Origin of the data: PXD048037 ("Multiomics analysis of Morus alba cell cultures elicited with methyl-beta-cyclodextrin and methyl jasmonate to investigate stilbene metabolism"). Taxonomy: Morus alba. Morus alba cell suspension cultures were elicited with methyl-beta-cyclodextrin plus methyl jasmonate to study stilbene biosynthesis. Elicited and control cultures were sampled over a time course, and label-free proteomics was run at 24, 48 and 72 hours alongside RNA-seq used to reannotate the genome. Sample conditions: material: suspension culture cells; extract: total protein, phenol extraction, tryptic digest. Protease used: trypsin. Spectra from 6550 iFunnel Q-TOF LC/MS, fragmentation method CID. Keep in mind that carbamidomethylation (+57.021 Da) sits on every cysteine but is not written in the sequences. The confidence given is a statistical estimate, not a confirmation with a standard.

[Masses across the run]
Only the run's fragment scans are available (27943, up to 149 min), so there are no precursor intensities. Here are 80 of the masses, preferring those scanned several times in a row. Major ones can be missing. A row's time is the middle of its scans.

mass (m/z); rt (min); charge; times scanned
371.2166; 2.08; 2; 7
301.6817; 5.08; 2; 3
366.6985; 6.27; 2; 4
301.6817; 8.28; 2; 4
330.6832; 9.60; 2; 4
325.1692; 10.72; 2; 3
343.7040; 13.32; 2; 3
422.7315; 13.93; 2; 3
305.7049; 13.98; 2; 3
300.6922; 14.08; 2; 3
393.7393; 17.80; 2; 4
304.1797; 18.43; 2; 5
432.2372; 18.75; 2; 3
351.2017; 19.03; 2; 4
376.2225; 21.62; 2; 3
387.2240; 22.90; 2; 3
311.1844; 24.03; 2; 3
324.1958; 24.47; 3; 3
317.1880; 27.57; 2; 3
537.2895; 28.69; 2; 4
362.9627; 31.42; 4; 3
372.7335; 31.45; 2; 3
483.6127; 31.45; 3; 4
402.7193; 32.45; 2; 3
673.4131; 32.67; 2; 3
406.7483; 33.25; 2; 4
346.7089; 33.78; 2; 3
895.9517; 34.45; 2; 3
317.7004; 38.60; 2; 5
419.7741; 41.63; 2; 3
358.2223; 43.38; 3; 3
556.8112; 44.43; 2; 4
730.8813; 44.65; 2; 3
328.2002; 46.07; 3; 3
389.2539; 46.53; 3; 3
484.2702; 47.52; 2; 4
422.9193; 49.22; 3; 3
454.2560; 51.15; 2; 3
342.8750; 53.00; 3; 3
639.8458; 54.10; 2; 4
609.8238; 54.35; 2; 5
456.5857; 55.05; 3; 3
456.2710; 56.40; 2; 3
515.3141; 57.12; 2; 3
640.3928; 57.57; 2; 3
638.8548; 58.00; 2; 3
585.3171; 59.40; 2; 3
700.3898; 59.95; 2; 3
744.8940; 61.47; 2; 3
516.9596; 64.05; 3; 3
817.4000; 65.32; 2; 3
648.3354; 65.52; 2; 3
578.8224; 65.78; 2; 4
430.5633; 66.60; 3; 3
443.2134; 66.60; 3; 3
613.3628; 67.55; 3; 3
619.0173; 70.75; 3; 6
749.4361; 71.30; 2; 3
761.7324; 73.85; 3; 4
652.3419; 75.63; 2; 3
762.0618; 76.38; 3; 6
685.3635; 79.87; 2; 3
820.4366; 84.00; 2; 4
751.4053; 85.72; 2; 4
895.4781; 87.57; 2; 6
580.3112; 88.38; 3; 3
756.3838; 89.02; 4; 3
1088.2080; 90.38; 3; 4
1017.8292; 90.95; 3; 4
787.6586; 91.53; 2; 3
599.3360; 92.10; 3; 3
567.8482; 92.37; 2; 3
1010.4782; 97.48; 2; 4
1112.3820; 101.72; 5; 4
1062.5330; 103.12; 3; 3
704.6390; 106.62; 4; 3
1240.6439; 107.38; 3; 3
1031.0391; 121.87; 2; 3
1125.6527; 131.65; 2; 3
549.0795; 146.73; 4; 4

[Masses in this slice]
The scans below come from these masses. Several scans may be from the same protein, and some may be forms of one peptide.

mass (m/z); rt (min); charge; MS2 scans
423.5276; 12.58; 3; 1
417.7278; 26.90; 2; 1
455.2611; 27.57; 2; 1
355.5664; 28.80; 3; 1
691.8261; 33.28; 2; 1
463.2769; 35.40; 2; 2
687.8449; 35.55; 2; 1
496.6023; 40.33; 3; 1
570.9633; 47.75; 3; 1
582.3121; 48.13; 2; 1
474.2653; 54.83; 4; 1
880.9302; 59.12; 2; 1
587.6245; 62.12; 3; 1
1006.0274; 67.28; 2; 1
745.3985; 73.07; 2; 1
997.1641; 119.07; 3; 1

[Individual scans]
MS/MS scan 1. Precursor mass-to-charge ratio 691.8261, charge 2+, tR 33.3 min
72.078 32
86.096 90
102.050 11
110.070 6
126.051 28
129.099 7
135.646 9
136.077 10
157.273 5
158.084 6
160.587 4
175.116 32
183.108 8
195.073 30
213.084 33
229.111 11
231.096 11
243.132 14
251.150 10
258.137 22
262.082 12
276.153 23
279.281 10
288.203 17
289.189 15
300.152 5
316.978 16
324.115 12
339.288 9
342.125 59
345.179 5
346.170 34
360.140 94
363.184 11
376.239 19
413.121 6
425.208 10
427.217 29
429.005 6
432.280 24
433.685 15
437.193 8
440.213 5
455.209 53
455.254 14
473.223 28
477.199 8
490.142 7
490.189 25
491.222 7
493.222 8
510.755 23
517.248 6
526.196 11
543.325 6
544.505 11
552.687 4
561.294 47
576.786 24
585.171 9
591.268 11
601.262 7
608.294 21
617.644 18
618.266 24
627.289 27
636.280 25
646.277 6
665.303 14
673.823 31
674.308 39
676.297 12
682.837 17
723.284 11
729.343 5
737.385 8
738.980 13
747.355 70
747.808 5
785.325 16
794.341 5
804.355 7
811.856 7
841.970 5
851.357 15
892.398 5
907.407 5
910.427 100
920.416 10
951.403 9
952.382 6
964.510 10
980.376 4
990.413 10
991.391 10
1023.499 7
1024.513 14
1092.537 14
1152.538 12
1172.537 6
Candidates, best first: {"ETEIYGEEGSIR": "confident, 99%"}
From: Peptidase C14 caspase domain-containing protein (L484_019225, W9QR00, Morus notabilis)
Fragment assignments: 175.116: y1; 288.203: y2; 561.294: y5; 747.355: y7; 910.427: y8; 1023.499: y9; 1152.538: y10; 576.786: y10(2+); 627.289: y11(2+); 231.096: b2; 360.140: b3; 473.223: b4; 636.280: b5; 951.403: b8; 729.343: y7-H2O; 892.398: y8-H2O; 213.084: b2-H2O; 342.125: b3-H2O; 455.209: b4-H2O; 618.266: b5-H2O; 804.355: b7-H2O; 990.413: b9-H2O; 243.132: int EI; 86.096: imm L/I; 136.077: imm Y

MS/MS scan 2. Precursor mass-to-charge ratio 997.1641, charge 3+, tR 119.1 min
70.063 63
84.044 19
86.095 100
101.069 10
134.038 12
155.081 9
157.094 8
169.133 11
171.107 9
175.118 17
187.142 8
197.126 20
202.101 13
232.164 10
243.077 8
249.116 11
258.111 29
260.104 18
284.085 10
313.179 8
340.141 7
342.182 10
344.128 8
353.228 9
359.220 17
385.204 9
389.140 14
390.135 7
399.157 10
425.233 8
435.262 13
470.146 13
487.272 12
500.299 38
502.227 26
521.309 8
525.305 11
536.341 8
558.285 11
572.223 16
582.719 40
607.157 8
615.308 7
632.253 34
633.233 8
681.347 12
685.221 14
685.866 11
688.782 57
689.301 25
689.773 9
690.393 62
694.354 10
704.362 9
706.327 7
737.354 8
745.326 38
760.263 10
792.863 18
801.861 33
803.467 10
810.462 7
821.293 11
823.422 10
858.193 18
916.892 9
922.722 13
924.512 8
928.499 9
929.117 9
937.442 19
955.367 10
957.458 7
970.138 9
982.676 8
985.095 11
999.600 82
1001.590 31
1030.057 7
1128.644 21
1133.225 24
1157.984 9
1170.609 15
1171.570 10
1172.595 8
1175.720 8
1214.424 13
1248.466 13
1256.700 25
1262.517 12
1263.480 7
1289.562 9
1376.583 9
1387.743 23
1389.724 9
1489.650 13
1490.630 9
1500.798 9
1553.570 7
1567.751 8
Candidates, best first: {"TLCEDSDPMDVLILMQEPVLPGTFLR": "fairly confident, 90%"}
From: a variant or close relative of inorganic diphosphatase (L484_008915, W9RSX5, Morus notabilis)
Fragment assignments: 175.118: y1; 690.393: y6; 803.467: y7; 999.600: y9; 500.299: y9(2+); 1128.644: y10; 1256.700: y11; 1387.743: y12; 1500.798: y13; 821.293: b7; 1263.480: b11; 1376.583: b12; 1489.650: b13; 685.866: y12-NH3(2+); 197.126: b2-H2O; 187.142: a2; 344.128: int DPM; 70.063: imm P; 84.044: imm E-H2O; 86.095: imm L/I; 101.069: imm Q

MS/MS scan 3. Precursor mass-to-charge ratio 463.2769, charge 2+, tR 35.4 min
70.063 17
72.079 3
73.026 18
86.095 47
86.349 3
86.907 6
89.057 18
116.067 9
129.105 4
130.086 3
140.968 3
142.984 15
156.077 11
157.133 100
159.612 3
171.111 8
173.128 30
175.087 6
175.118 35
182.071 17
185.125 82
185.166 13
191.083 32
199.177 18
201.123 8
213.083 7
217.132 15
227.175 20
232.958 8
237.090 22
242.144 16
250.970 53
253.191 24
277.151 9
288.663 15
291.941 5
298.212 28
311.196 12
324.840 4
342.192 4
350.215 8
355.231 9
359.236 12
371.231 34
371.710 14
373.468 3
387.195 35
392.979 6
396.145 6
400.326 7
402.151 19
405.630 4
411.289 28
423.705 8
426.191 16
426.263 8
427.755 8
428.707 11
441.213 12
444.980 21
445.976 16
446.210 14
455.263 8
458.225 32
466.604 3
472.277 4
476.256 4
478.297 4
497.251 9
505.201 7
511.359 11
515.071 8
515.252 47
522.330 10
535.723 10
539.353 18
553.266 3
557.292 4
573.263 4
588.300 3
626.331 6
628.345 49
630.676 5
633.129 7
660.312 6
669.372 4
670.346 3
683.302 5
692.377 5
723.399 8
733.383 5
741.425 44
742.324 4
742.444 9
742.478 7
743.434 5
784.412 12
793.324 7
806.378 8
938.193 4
Candidates, best first: {"AIILQPDR": "confident, 99%"}
From: pyruvate decarboxylase (L484_012030, W9QRW2, Morus notabilis)
Fragment assignments: 175.118: y1; 387.195: y3; 515.252: y4; 628.345: y5; 741.425: y6; 427.755: y7(2+); 185.125: b2; 298.212: b3; 411.289: b4; 539.353: b5; 497.251: y4-H2O; 723.399: y6-H2O; 522.330: b5-NH3; 157.133: a2; 511.359: a5; 355.231: int ILQ; 70.063: imm P; 86.095: imm L/I

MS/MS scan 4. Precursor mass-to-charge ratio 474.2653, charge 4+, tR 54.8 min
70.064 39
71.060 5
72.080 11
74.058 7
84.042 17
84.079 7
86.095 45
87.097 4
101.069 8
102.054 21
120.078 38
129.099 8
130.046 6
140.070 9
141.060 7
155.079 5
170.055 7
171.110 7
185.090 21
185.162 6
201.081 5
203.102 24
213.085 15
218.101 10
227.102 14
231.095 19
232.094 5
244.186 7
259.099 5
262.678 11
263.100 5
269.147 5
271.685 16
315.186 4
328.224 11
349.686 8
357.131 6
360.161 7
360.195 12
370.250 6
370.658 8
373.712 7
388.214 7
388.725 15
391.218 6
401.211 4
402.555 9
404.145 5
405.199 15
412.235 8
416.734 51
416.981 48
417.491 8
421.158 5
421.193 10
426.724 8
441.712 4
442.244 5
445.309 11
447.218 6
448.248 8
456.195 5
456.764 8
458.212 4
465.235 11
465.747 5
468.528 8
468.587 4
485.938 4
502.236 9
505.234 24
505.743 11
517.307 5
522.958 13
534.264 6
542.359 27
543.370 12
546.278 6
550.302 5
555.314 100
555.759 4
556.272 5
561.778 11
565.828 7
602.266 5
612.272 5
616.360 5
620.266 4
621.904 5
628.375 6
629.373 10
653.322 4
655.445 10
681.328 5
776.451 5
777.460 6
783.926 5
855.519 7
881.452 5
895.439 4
Candidates, best first: unassigned

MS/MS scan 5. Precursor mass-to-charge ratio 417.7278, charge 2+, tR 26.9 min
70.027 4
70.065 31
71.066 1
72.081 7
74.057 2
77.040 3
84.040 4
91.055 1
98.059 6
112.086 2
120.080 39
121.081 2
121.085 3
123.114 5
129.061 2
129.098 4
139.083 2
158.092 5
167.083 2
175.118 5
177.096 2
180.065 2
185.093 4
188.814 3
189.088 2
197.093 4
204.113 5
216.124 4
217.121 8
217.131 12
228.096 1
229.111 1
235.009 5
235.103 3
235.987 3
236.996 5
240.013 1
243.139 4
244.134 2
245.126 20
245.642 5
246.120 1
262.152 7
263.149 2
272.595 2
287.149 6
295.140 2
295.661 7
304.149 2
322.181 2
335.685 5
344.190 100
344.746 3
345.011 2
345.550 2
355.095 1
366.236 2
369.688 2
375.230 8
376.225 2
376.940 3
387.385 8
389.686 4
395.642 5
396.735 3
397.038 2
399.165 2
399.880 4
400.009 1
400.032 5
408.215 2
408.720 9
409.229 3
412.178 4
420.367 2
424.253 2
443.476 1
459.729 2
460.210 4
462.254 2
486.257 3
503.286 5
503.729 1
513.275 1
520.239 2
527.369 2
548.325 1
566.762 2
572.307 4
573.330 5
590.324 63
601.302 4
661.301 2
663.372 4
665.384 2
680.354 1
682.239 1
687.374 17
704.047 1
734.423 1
Candidates, best first: {"FPSQLSR": "confident, 99%"}
From: SHSP domain-containing protein (L484_000756, W9R7P7, Morus notabilis)
Fragment assignments: 175.118: y1; 262.152: y2; 375.230: y3; 503.286: y4; 590.324: y5; 295.661: y5(2+); 687.374: y6; 344.190: y6(2+); 245.126: b2; 460.210: b4; 158.092: y1-NH3; 244.134: y2-H2O; 486.257: y4-NH3; 243.139: y4-H2O(2+); 572.307: y5-H2O; 287.149: y5-NH3(2+); 335.685: y6-NH3(2+); 217.131: a2; 408.720: precursor-H2O(2+); 70.065: imm P; 112.086: imm R-NH3; 120.080: imm F; 121.081: imm F 13C; 121.085: imm F 13C

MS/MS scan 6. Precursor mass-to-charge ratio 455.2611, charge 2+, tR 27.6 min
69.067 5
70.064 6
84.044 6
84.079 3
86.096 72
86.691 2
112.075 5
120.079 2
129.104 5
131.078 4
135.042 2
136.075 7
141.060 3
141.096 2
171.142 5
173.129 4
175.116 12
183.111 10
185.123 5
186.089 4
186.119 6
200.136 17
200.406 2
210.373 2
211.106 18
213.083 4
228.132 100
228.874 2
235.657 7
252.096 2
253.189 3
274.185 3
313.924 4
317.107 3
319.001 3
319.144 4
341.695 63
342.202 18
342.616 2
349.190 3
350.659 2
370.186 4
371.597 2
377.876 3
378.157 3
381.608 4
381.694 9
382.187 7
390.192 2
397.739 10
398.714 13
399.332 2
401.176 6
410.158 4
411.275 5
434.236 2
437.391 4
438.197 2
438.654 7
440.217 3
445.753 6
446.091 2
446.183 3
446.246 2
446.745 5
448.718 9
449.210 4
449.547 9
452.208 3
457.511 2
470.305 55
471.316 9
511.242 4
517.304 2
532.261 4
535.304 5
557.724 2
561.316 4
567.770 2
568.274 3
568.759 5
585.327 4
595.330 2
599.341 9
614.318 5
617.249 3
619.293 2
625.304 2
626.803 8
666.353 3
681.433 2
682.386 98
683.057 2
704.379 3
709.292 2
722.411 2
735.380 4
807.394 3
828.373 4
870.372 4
Candidates, best first: {"INPDPVVR": "confident, 99%"}
From: MD-2-related lipid-recognition domain-containing protein (L484_016908, W9S3M5, Morus notabilis)
Fragment assignments: 175.116: y1; 274.185: y2; 470.305: y4; 235.657: y4(2+); 585.327: y5; 682.386: y6; 341.695: y6(2+); 398.714: y7(2+); 228.132: b2; 440.217: b4; 211.106: b2-NH3; 619.293: b6-NH3; 200.136: a2; 446.246: precursor-H2O(2+); 446.745: precursor-NH3(2+); 213.083: int PD; 70.064: imm P; 86.096: imm L/I

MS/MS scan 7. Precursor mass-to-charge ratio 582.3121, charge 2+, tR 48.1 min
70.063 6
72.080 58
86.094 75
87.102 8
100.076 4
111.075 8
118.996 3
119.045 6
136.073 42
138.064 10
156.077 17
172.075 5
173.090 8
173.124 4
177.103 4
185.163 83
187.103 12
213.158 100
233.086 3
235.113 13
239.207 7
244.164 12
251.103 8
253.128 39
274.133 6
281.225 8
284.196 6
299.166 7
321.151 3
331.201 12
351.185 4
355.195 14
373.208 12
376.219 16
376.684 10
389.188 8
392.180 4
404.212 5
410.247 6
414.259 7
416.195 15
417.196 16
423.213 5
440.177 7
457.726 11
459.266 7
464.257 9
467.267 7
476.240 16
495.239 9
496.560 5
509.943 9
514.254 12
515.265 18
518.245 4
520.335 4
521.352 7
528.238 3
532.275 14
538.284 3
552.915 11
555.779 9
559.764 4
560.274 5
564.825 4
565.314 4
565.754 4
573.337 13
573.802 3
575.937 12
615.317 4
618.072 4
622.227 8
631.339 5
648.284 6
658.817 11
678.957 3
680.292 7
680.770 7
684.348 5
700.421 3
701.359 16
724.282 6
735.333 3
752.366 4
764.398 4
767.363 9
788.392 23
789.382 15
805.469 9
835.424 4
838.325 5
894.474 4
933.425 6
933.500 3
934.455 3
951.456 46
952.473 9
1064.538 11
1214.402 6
Candidates, best first: {"VLYSSVVYPH": "confident, 99%"}
From: inorganic diphosphatase (L484_008915, W9RSX5, Morus notabilis)
Fragment assignments: 156.077: y1; 253.128: y2; 416.195: y3; 515.265: y4; 701.359: y6; 351.185: y6(2+); 788.392: y7; 951.456: y8; 476.240: y8(2+); 1064.538: y9; 213.158: b2; 376.219: b3; 138.064: y1-H2O; 532.275: b5-H2O; 631.339: b6-H2O; 185.163: a2; 573.802: precursor-NH3(2+); 251.103: int YS; 373.208: int SSVV; 70.063: imm P; 72.080: imm V; 86.094: imm L/I; 136.073: imm Y

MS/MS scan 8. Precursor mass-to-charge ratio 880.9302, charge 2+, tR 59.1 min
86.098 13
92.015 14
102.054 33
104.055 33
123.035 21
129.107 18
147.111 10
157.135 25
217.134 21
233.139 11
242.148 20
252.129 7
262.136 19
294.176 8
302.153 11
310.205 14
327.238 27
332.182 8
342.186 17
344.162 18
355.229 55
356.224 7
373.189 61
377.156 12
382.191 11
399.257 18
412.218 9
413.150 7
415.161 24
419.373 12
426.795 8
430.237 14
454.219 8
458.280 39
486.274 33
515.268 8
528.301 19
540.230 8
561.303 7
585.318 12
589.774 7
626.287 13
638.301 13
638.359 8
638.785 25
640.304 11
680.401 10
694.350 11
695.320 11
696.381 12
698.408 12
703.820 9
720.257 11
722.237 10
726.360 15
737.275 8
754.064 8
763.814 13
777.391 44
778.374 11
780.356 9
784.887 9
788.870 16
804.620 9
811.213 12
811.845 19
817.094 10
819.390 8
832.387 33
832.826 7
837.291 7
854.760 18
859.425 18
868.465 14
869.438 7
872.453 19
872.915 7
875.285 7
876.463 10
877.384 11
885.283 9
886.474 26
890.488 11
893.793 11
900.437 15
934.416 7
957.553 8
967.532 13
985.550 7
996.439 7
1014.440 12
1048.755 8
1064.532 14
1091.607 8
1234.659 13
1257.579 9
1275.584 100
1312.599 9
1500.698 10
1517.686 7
Candidates, best first: {"AIGLMPMIDQGEKDDK": "tentative, 50%", "AIGLMPMLDQGEKDDK": "tentative, 50%"}
The I/L forms fit the peaks equally well.
From: inorganic diphosphatase (L484_008915, W9RSX5, Morus notabilis)
Fragment assignments, assuming the first: 147.111: y1; 262.136: y2; 819.390: y7; 934.416: y8; 589.774: y10(2+); 1275.584: y11; 638.301: y11(2+); 703.820: y12(2+); 788.870: y14(2+); 242.148: b3; 355.229: b4; 486.274: b5; 1257.579: y11-H2O; 780.356: y14-NH3(2+); 157.135: a2; 327.238: a4; 458.280: a5; 302.153: int GLM; 342.186: int LMP; 86.098: imm L/I; 102.054: imm E; 104.055: imm M
Probable second peptide in the scan: LLEATGISTVPGSGFGQK, charge 2, m/z 881.46; its peaks: 528.301: b5; 698.408: b7; 777.391: y8; 985.550: b10; 1064.532: y11

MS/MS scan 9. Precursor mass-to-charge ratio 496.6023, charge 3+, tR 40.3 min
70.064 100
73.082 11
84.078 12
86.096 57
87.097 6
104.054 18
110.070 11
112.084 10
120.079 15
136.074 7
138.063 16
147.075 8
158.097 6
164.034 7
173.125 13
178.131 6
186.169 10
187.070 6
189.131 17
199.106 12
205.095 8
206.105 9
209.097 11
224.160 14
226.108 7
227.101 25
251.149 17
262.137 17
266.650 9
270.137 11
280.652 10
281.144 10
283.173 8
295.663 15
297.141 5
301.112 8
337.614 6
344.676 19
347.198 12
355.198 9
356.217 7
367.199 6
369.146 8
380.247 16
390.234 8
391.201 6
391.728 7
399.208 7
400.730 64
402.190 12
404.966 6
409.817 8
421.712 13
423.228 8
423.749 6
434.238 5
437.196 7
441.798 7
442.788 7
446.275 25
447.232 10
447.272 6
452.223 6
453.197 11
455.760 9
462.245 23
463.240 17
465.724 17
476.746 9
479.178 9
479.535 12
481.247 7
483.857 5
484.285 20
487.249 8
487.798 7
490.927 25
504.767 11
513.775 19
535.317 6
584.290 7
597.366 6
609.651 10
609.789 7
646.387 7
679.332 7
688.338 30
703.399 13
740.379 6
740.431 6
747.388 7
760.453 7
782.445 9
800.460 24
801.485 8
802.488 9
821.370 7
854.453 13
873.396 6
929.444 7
Candidates, best first: {"AHGPVPEPGSIVTAR": "confident, 99%"}
From: Exosome complex component CSL4 (L484_024473, W9RT30, Morus notabilis)
Fragment assignments: 347.198: y3; 446.275: y4; 646.387: y6; 703.399: y7; 800.460: y8; 400.730: y8(2+); 513.775: y10(2+); 462.245: b5; 688.338: b7; 344.676: b7(2+); 421.712: b9(2+); 929.444: b10; 782.445: y8-H2O; 391.728: y8-H2O(2+); 490.927: precursor-NH3(3+); 355.198: int PGSI; 70.064: imm P; 86.096: imm L/I; 110.070: imm H

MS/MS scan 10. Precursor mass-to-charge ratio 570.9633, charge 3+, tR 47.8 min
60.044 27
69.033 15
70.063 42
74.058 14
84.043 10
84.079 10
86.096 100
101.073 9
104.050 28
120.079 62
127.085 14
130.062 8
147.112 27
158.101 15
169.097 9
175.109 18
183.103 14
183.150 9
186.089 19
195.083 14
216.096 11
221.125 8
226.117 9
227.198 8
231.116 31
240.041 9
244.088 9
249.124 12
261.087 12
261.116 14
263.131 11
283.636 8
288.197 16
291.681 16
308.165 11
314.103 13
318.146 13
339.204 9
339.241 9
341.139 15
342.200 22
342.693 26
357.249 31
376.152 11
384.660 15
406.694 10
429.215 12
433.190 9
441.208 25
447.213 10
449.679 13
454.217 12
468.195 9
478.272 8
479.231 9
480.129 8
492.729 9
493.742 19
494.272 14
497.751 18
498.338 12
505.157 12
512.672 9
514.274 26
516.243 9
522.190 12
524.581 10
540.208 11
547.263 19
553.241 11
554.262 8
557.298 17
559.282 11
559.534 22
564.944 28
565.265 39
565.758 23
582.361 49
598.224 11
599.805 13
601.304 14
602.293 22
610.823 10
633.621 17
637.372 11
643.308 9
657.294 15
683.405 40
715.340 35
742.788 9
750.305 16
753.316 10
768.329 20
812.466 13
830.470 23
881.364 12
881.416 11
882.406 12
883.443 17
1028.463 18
Candidates, best first: {"LGHGNSSDLFTPQPIK": "confident, 99%"}
From: RCC1-like domain-containing protein (L484_007908, W9R334, Morus notabilis)
Fragment assignments: 147.112: y1; 357.249: y3; 582.361: y5; 291.681: y5(2+); 683.405: y6; 830.470: y7; 183.103: b4(2+); 479.231: b5; 283.636: b6(2+); 768.329: b8; 384.660: b8(2+); 881.416: b9; 441.208: b9(2+); 1028.463: b10; 565.265: b11(2+); 812.466: y7-H2O; 231.116: b5-H2O(2+); 318.146: b7-H2O(2+); 750.305: b8-H2O; 376.152: b8-NH3(2+); 339.204: int QPI; 60.044: imm S; 70.063: imm P; 84.043: imm Q-NH3; 84.079: imm K-NH3; 86.096: imm L/I; 120.079: imm F

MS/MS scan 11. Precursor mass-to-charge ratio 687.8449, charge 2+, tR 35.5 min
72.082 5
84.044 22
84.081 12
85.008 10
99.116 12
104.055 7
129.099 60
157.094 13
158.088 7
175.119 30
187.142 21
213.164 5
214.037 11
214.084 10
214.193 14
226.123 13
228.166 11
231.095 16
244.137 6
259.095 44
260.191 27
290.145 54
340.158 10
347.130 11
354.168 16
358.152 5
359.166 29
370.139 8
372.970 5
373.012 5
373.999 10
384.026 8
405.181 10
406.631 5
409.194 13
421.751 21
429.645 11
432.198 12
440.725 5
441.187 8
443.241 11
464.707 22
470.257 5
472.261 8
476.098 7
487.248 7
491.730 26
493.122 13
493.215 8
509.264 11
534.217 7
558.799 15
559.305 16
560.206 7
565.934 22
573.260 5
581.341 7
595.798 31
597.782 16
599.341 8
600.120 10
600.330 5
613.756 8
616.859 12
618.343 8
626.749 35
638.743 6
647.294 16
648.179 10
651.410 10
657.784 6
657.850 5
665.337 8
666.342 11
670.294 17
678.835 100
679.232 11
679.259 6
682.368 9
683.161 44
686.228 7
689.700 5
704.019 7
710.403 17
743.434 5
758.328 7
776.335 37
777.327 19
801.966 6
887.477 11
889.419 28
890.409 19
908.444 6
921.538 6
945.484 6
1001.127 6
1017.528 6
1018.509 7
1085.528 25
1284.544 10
Candidates, best first: {"EEVKIEIEDDR": "confident, 99%"}
From: SHSP domain-containing protein (L484_000756, W9R7P7, Morus notabilis)
Fragment assignments: 175.119: y1; 290.145: y2; 405.181: y3; 534.217: y4; 647.294: y5; 776.335: y6; 889.419: y7; 1017.528: y8; 509.264: y8(2+); 558.799: y9(2+); 259.095: b2; 599.341: b5; 1085.528: b9; 758.328: y6-H2O; 231.095: a2; 678.835: precursor-H2O(2+); 72.082: imm V; 84.044: imm E-H2O; 84.081: imm K-NH3; 559.305: y9(2+) 13C

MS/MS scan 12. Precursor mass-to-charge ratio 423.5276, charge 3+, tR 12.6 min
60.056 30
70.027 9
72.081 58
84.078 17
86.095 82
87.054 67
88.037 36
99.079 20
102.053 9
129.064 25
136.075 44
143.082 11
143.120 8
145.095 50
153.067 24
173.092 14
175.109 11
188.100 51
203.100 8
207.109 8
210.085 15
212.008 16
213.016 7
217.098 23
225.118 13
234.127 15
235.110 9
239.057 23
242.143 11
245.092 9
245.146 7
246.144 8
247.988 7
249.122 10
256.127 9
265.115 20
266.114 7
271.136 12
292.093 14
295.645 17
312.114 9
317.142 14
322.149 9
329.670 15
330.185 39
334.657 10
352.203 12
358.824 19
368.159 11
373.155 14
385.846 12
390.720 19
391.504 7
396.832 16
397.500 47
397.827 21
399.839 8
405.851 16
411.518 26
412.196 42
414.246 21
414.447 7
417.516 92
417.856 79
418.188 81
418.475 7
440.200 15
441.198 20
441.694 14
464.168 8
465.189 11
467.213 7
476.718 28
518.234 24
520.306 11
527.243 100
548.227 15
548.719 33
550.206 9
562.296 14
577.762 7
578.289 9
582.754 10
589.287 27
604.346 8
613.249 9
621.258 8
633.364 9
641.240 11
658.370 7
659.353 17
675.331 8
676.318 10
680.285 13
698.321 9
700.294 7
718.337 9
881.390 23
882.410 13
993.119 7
Candidates, best first: {"NTTAYENYHR": "confident, 99%"}
From: pyruvate decarboxylase (L484_012030, W9QRW2, Morus notabilis)
Fragment assignments: 589.287: y4; 718.337: y5; 881.390: y6; 441.198: y6(2+); 476.718: y7(2+); 527.243: y8(2+); 577.762: y9(2+); 317.142: b3; 680.285: b6; 518.234: y8-H2O(2+); 87.054: a1; 188.100: a2; 417.516: precursor-H2O(3+); 417.856: precursor-NH3(3+); 136.075: imm Y; 418.188: precursor-NH3(3+) 13C

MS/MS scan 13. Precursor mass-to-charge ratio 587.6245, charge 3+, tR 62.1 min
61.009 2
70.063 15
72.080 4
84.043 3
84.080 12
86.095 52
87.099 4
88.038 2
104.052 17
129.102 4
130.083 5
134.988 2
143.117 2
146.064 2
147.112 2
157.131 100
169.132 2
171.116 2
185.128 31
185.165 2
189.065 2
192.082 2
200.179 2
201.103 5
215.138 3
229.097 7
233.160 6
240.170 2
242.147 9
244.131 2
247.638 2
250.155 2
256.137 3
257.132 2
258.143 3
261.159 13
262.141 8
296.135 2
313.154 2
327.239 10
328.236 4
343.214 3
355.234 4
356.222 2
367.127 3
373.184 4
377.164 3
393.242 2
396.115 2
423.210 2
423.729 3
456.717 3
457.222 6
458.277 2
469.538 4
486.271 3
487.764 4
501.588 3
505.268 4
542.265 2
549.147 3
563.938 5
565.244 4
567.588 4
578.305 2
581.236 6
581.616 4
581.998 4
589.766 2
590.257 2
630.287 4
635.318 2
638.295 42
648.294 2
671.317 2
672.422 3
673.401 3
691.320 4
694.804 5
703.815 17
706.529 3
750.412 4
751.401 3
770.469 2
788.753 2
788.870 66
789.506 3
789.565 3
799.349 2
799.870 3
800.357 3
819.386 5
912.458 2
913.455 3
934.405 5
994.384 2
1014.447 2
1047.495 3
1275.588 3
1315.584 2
Candidates, best first: {"AIGLMPMIDQGEKDDK": "tentative, 50%", "AIGLMPMLDQGEKDDK": "tentative, 50%"}
The I/L forms fit the peaks equally well.
From: inorganic diphosphatase (L484_008915, W9RSX5, Morus notabilis)
Fragment assignments, assuming the first: 147.112: y1; 262.141: y2; 377.164: y3; 505.268: y4; 691.320: y6; 819.386: y7; 934.405: y8; 1047.495: y9; 589.766: y10(2+); 1275.588: y11; 638.295: y11(2+); 703.815: y12(2+); 788.870: y14(2+); 563.938: y15(3+); 185.128: b2; 242.147: b3; 355.234: b4; 486.271: b5; 129.102: y1-H2O; 244.131: y2-H2O; 694.804: y12-H2O(2+); 157.131: a2; 327.239: a4; 458.277: a5; 581.616: precursor-H2O(3+); 258.143: int EK; 70.063: imm P; 84.043: imm E-H2O; 84.080: imm K-NH3; 86.095: imm L/I; 88.038: imm D; 104.052: imm M; 87.099: imm L/I 13C

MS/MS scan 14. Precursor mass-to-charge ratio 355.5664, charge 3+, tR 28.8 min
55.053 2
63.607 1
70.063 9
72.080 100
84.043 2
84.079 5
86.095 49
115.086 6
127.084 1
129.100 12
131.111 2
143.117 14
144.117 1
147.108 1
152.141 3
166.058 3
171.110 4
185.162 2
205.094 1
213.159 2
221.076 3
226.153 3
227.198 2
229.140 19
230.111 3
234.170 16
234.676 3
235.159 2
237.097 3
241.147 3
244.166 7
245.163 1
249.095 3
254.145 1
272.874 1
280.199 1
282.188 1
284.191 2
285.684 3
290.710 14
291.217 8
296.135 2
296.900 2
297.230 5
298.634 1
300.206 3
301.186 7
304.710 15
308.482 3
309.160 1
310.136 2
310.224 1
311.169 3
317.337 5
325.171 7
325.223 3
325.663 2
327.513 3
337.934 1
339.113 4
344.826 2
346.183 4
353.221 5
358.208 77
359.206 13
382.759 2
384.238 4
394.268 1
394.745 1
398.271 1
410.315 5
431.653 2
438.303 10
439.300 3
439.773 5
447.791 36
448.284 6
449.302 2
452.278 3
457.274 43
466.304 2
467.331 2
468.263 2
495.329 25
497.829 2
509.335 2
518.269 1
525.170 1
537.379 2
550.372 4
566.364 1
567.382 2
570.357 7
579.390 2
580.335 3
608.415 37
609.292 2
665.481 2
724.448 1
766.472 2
Candidates, best first: {"AVKPVLVGGPK": "confident, 99%"}
From: pyruvate decarboxylase (L484_012030, W9QRW2, Morus notabilis)
Fragment assignments: 244.166: y2; 301.186: y3; 358.208: y4; 457.274: y5; 229.140: y5(2+); 570.357: y6; 285.684: y6(2+); 766.472: y8; 447.791: y9(2+); 171.110: b2; 495.329: b5; 608.415: b6; 304.710: b6(2+); 382.759: b8(2+); 129.100: y1-H2O; 226.153: y2-H2O; 143.117: a2; 467.331: a5; 213.159: int VL; 311.169: int VGGP; 325.223: int VKP; 438.303: int KPVL; 466.304: int PVLVG; 70.063: imm P; 72.080: imm V; 84.079: imm K-NH3; 86.095: imm L/I

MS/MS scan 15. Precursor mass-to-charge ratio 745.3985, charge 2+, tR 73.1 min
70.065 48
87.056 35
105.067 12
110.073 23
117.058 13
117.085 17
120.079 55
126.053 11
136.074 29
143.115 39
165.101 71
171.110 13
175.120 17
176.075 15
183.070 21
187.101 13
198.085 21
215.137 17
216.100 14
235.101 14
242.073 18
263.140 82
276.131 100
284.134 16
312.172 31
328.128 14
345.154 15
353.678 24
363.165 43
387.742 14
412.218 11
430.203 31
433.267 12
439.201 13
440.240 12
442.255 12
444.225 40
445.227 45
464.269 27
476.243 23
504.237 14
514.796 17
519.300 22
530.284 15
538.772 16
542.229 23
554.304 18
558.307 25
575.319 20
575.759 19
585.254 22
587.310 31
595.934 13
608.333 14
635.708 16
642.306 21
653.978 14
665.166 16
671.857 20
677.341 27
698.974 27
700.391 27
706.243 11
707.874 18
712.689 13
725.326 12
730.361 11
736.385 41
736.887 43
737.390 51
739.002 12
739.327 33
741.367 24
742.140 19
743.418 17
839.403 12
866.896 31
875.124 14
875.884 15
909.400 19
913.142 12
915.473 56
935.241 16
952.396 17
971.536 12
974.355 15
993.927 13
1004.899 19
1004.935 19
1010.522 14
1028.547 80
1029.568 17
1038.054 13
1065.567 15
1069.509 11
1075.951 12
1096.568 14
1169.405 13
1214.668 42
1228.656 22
Candidates, best first: {"FQSVISQLFQHR": "confident, 99%"}
From: ATP-dependent Clp protease proteolytic subunit (L484_009738, W9QCW7, Morus notabilis)
Fragment assignments: 175.120: y1; 312.172: y2; 440.240: y3; 587.310: y4; 700.391: y5; 915.473: y7; 1028.547: y8; 1214.668: y10; 671.857: y11(2+); 276.131: b2; 363.165: b3; 575.319: b5; 345.154: b3-H2O; 444.225: b4-H2O; 736.385: precursor-H2O(2+); 736.887: precursor-NH3(2+); 110.073: imm H; 120.079: imm F; 737.390: precursor-NH3(2+) 13C

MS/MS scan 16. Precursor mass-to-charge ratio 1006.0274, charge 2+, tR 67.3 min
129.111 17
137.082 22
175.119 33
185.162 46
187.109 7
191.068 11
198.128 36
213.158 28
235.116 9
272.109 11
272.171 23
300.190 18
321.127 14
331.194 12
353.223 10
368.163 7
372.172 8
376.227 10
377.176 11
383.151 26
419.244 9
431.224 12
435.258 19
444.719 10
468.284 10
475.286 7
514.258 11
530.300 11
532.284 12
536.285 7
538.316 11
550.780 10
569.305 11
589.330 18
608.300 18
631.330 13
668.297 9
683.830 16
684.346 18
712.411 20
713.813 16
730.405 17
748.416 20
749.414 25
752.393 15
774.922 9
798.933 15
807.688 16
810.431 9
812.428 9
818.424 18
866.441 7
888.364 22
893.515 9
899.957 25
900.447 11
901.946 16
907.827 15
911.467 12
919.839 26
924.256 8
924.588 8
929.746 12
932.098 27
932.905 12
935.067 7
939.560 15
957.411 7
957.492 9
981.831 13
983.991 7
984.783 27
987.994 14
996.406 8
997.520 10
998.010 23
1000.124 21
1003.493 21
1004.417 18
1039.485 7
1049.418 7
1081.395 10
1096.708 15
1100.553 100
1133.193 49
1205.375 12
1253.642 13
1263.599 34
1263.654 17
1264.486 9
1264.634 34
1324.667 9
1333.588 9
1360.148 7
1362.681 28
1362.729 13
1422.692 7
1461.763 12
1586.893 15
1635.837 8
Against scan 7, this peptide measures about 847.43 Da heavier. Recurring here: scan 7's b2 and b3. Moved by the same mass: that scan's y1 to 1003.493 (y8 here), y2 to 1100.553 (y9 here), y3 to 1263.599 (y10 here), y4 to 1362.681 (y11 here), y7 to 1635.837 (y14 here).
Candidates, best first: {"VLYSSVVYPHNYGFIPR": "confident, 99%"}
From: inorganic diphosphatase (L484_008915, W9RSX5, Morus notabilis)
Fragment assignments: 175.119: y1; 272.171: y2; 589.330: y5; 752.393: y6; 866.441: y7; 1003.493: y8; 1100.553: y9; 550.780: y9(2+); 1263.599: y10; 1362.681: y11; 1461.763: y12; 1635.837: y14; 818.424: y14(2+); 899.957: y15(2+); 213.158: b2; 376.227: b3; 748.416: b7; 911.467: b8; 1422.692: b12; 532.284: b5-H2O; 631.330: b6-H2O; 730.405: b7-H2O; 185.162: a2; 997.520: precursor-NH3(2+); 129.111: imm R

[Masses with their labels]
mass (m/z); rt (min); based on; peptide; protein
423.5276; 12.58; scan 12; NTTAYENYHR; pyruvate decarboxylase (W9QRW2)
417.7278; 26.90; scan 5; FPSQLSR; SHSP domain-containing protein (W9R7P7)
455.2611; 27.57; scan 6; INPDPVVR; MD-2-related lipid-recognition domain-containing protein (W9S3M5)
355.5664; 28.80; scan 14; AVKPVLVGGPK; pyruvate decarboxylase (W9QRW2)
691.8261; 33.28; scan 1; ETEIYGEEGSIR; Peptidase C14 caspase domain-containing protein (W9QR00)
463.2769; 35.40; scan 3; AIILQPDR; pyruvate decarboxylase (W9QRW2)
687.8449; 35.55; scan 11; EEVKIEIEDDR; SHSP domain-containing protein (W9R7P7)
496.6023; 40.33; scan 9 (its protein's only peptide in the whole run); AHGPVPEPGSIVTAR; Exosome complex component CSL4 (W9RT30) (rests on one peptide)
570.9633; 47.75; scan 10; LGHGNSSDLFTPQPIK; RCC1-like domain-containing protein (W9R334)
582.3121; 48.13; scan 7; VLYSSVVYPH; inorganic diphosphatase (W9RSX5)
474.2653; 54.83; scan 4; not assigned; -
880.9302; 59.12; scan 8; AIGLMPMIDQGEKDDK (I or L uncertain); inorganic diphosphatase (W9RSX5)
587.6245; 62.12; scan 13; AIGLMPMIDQGEKDDK (I or L uncertain); inorganic diphosphatase (W9RSX5)
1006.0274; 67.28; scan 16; VLYSSVVYPHNYGFIPR; inorganic diphosphatase (W9RSX5)
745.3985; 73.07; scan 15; FQSVISQLFQHR; ATP-dependent Clp protease proteolytic subunit (W9QCW7)
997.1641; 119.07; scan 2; TLCEDSDPMDVLILMQEPVLPGTFLR; a variant or close relative of inorganic diphosphatase (W9RSX5)

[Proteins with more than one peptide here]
- Scans 2, 7, 8, 13 and 16: 4 peptides of inorganic diphosphatase (L484_008915, W9RSX5, Morus notabilis) or of its close relatives.
- Scans 3, 12 and 14: 3 peptides of pyruvate decarboxylase (L484_012030, W9QRW2, Morus notabilis). These scans cover residues 252-262, 347-354 and 382-391 of its 606 residues.
- Scans 5 and 11: 2 peptides of SHSP domain-containing protein (L484_000756, W9R7P7, Morus notabilis). These scans cover residues 35-41 and 72-82 of its 156 residues.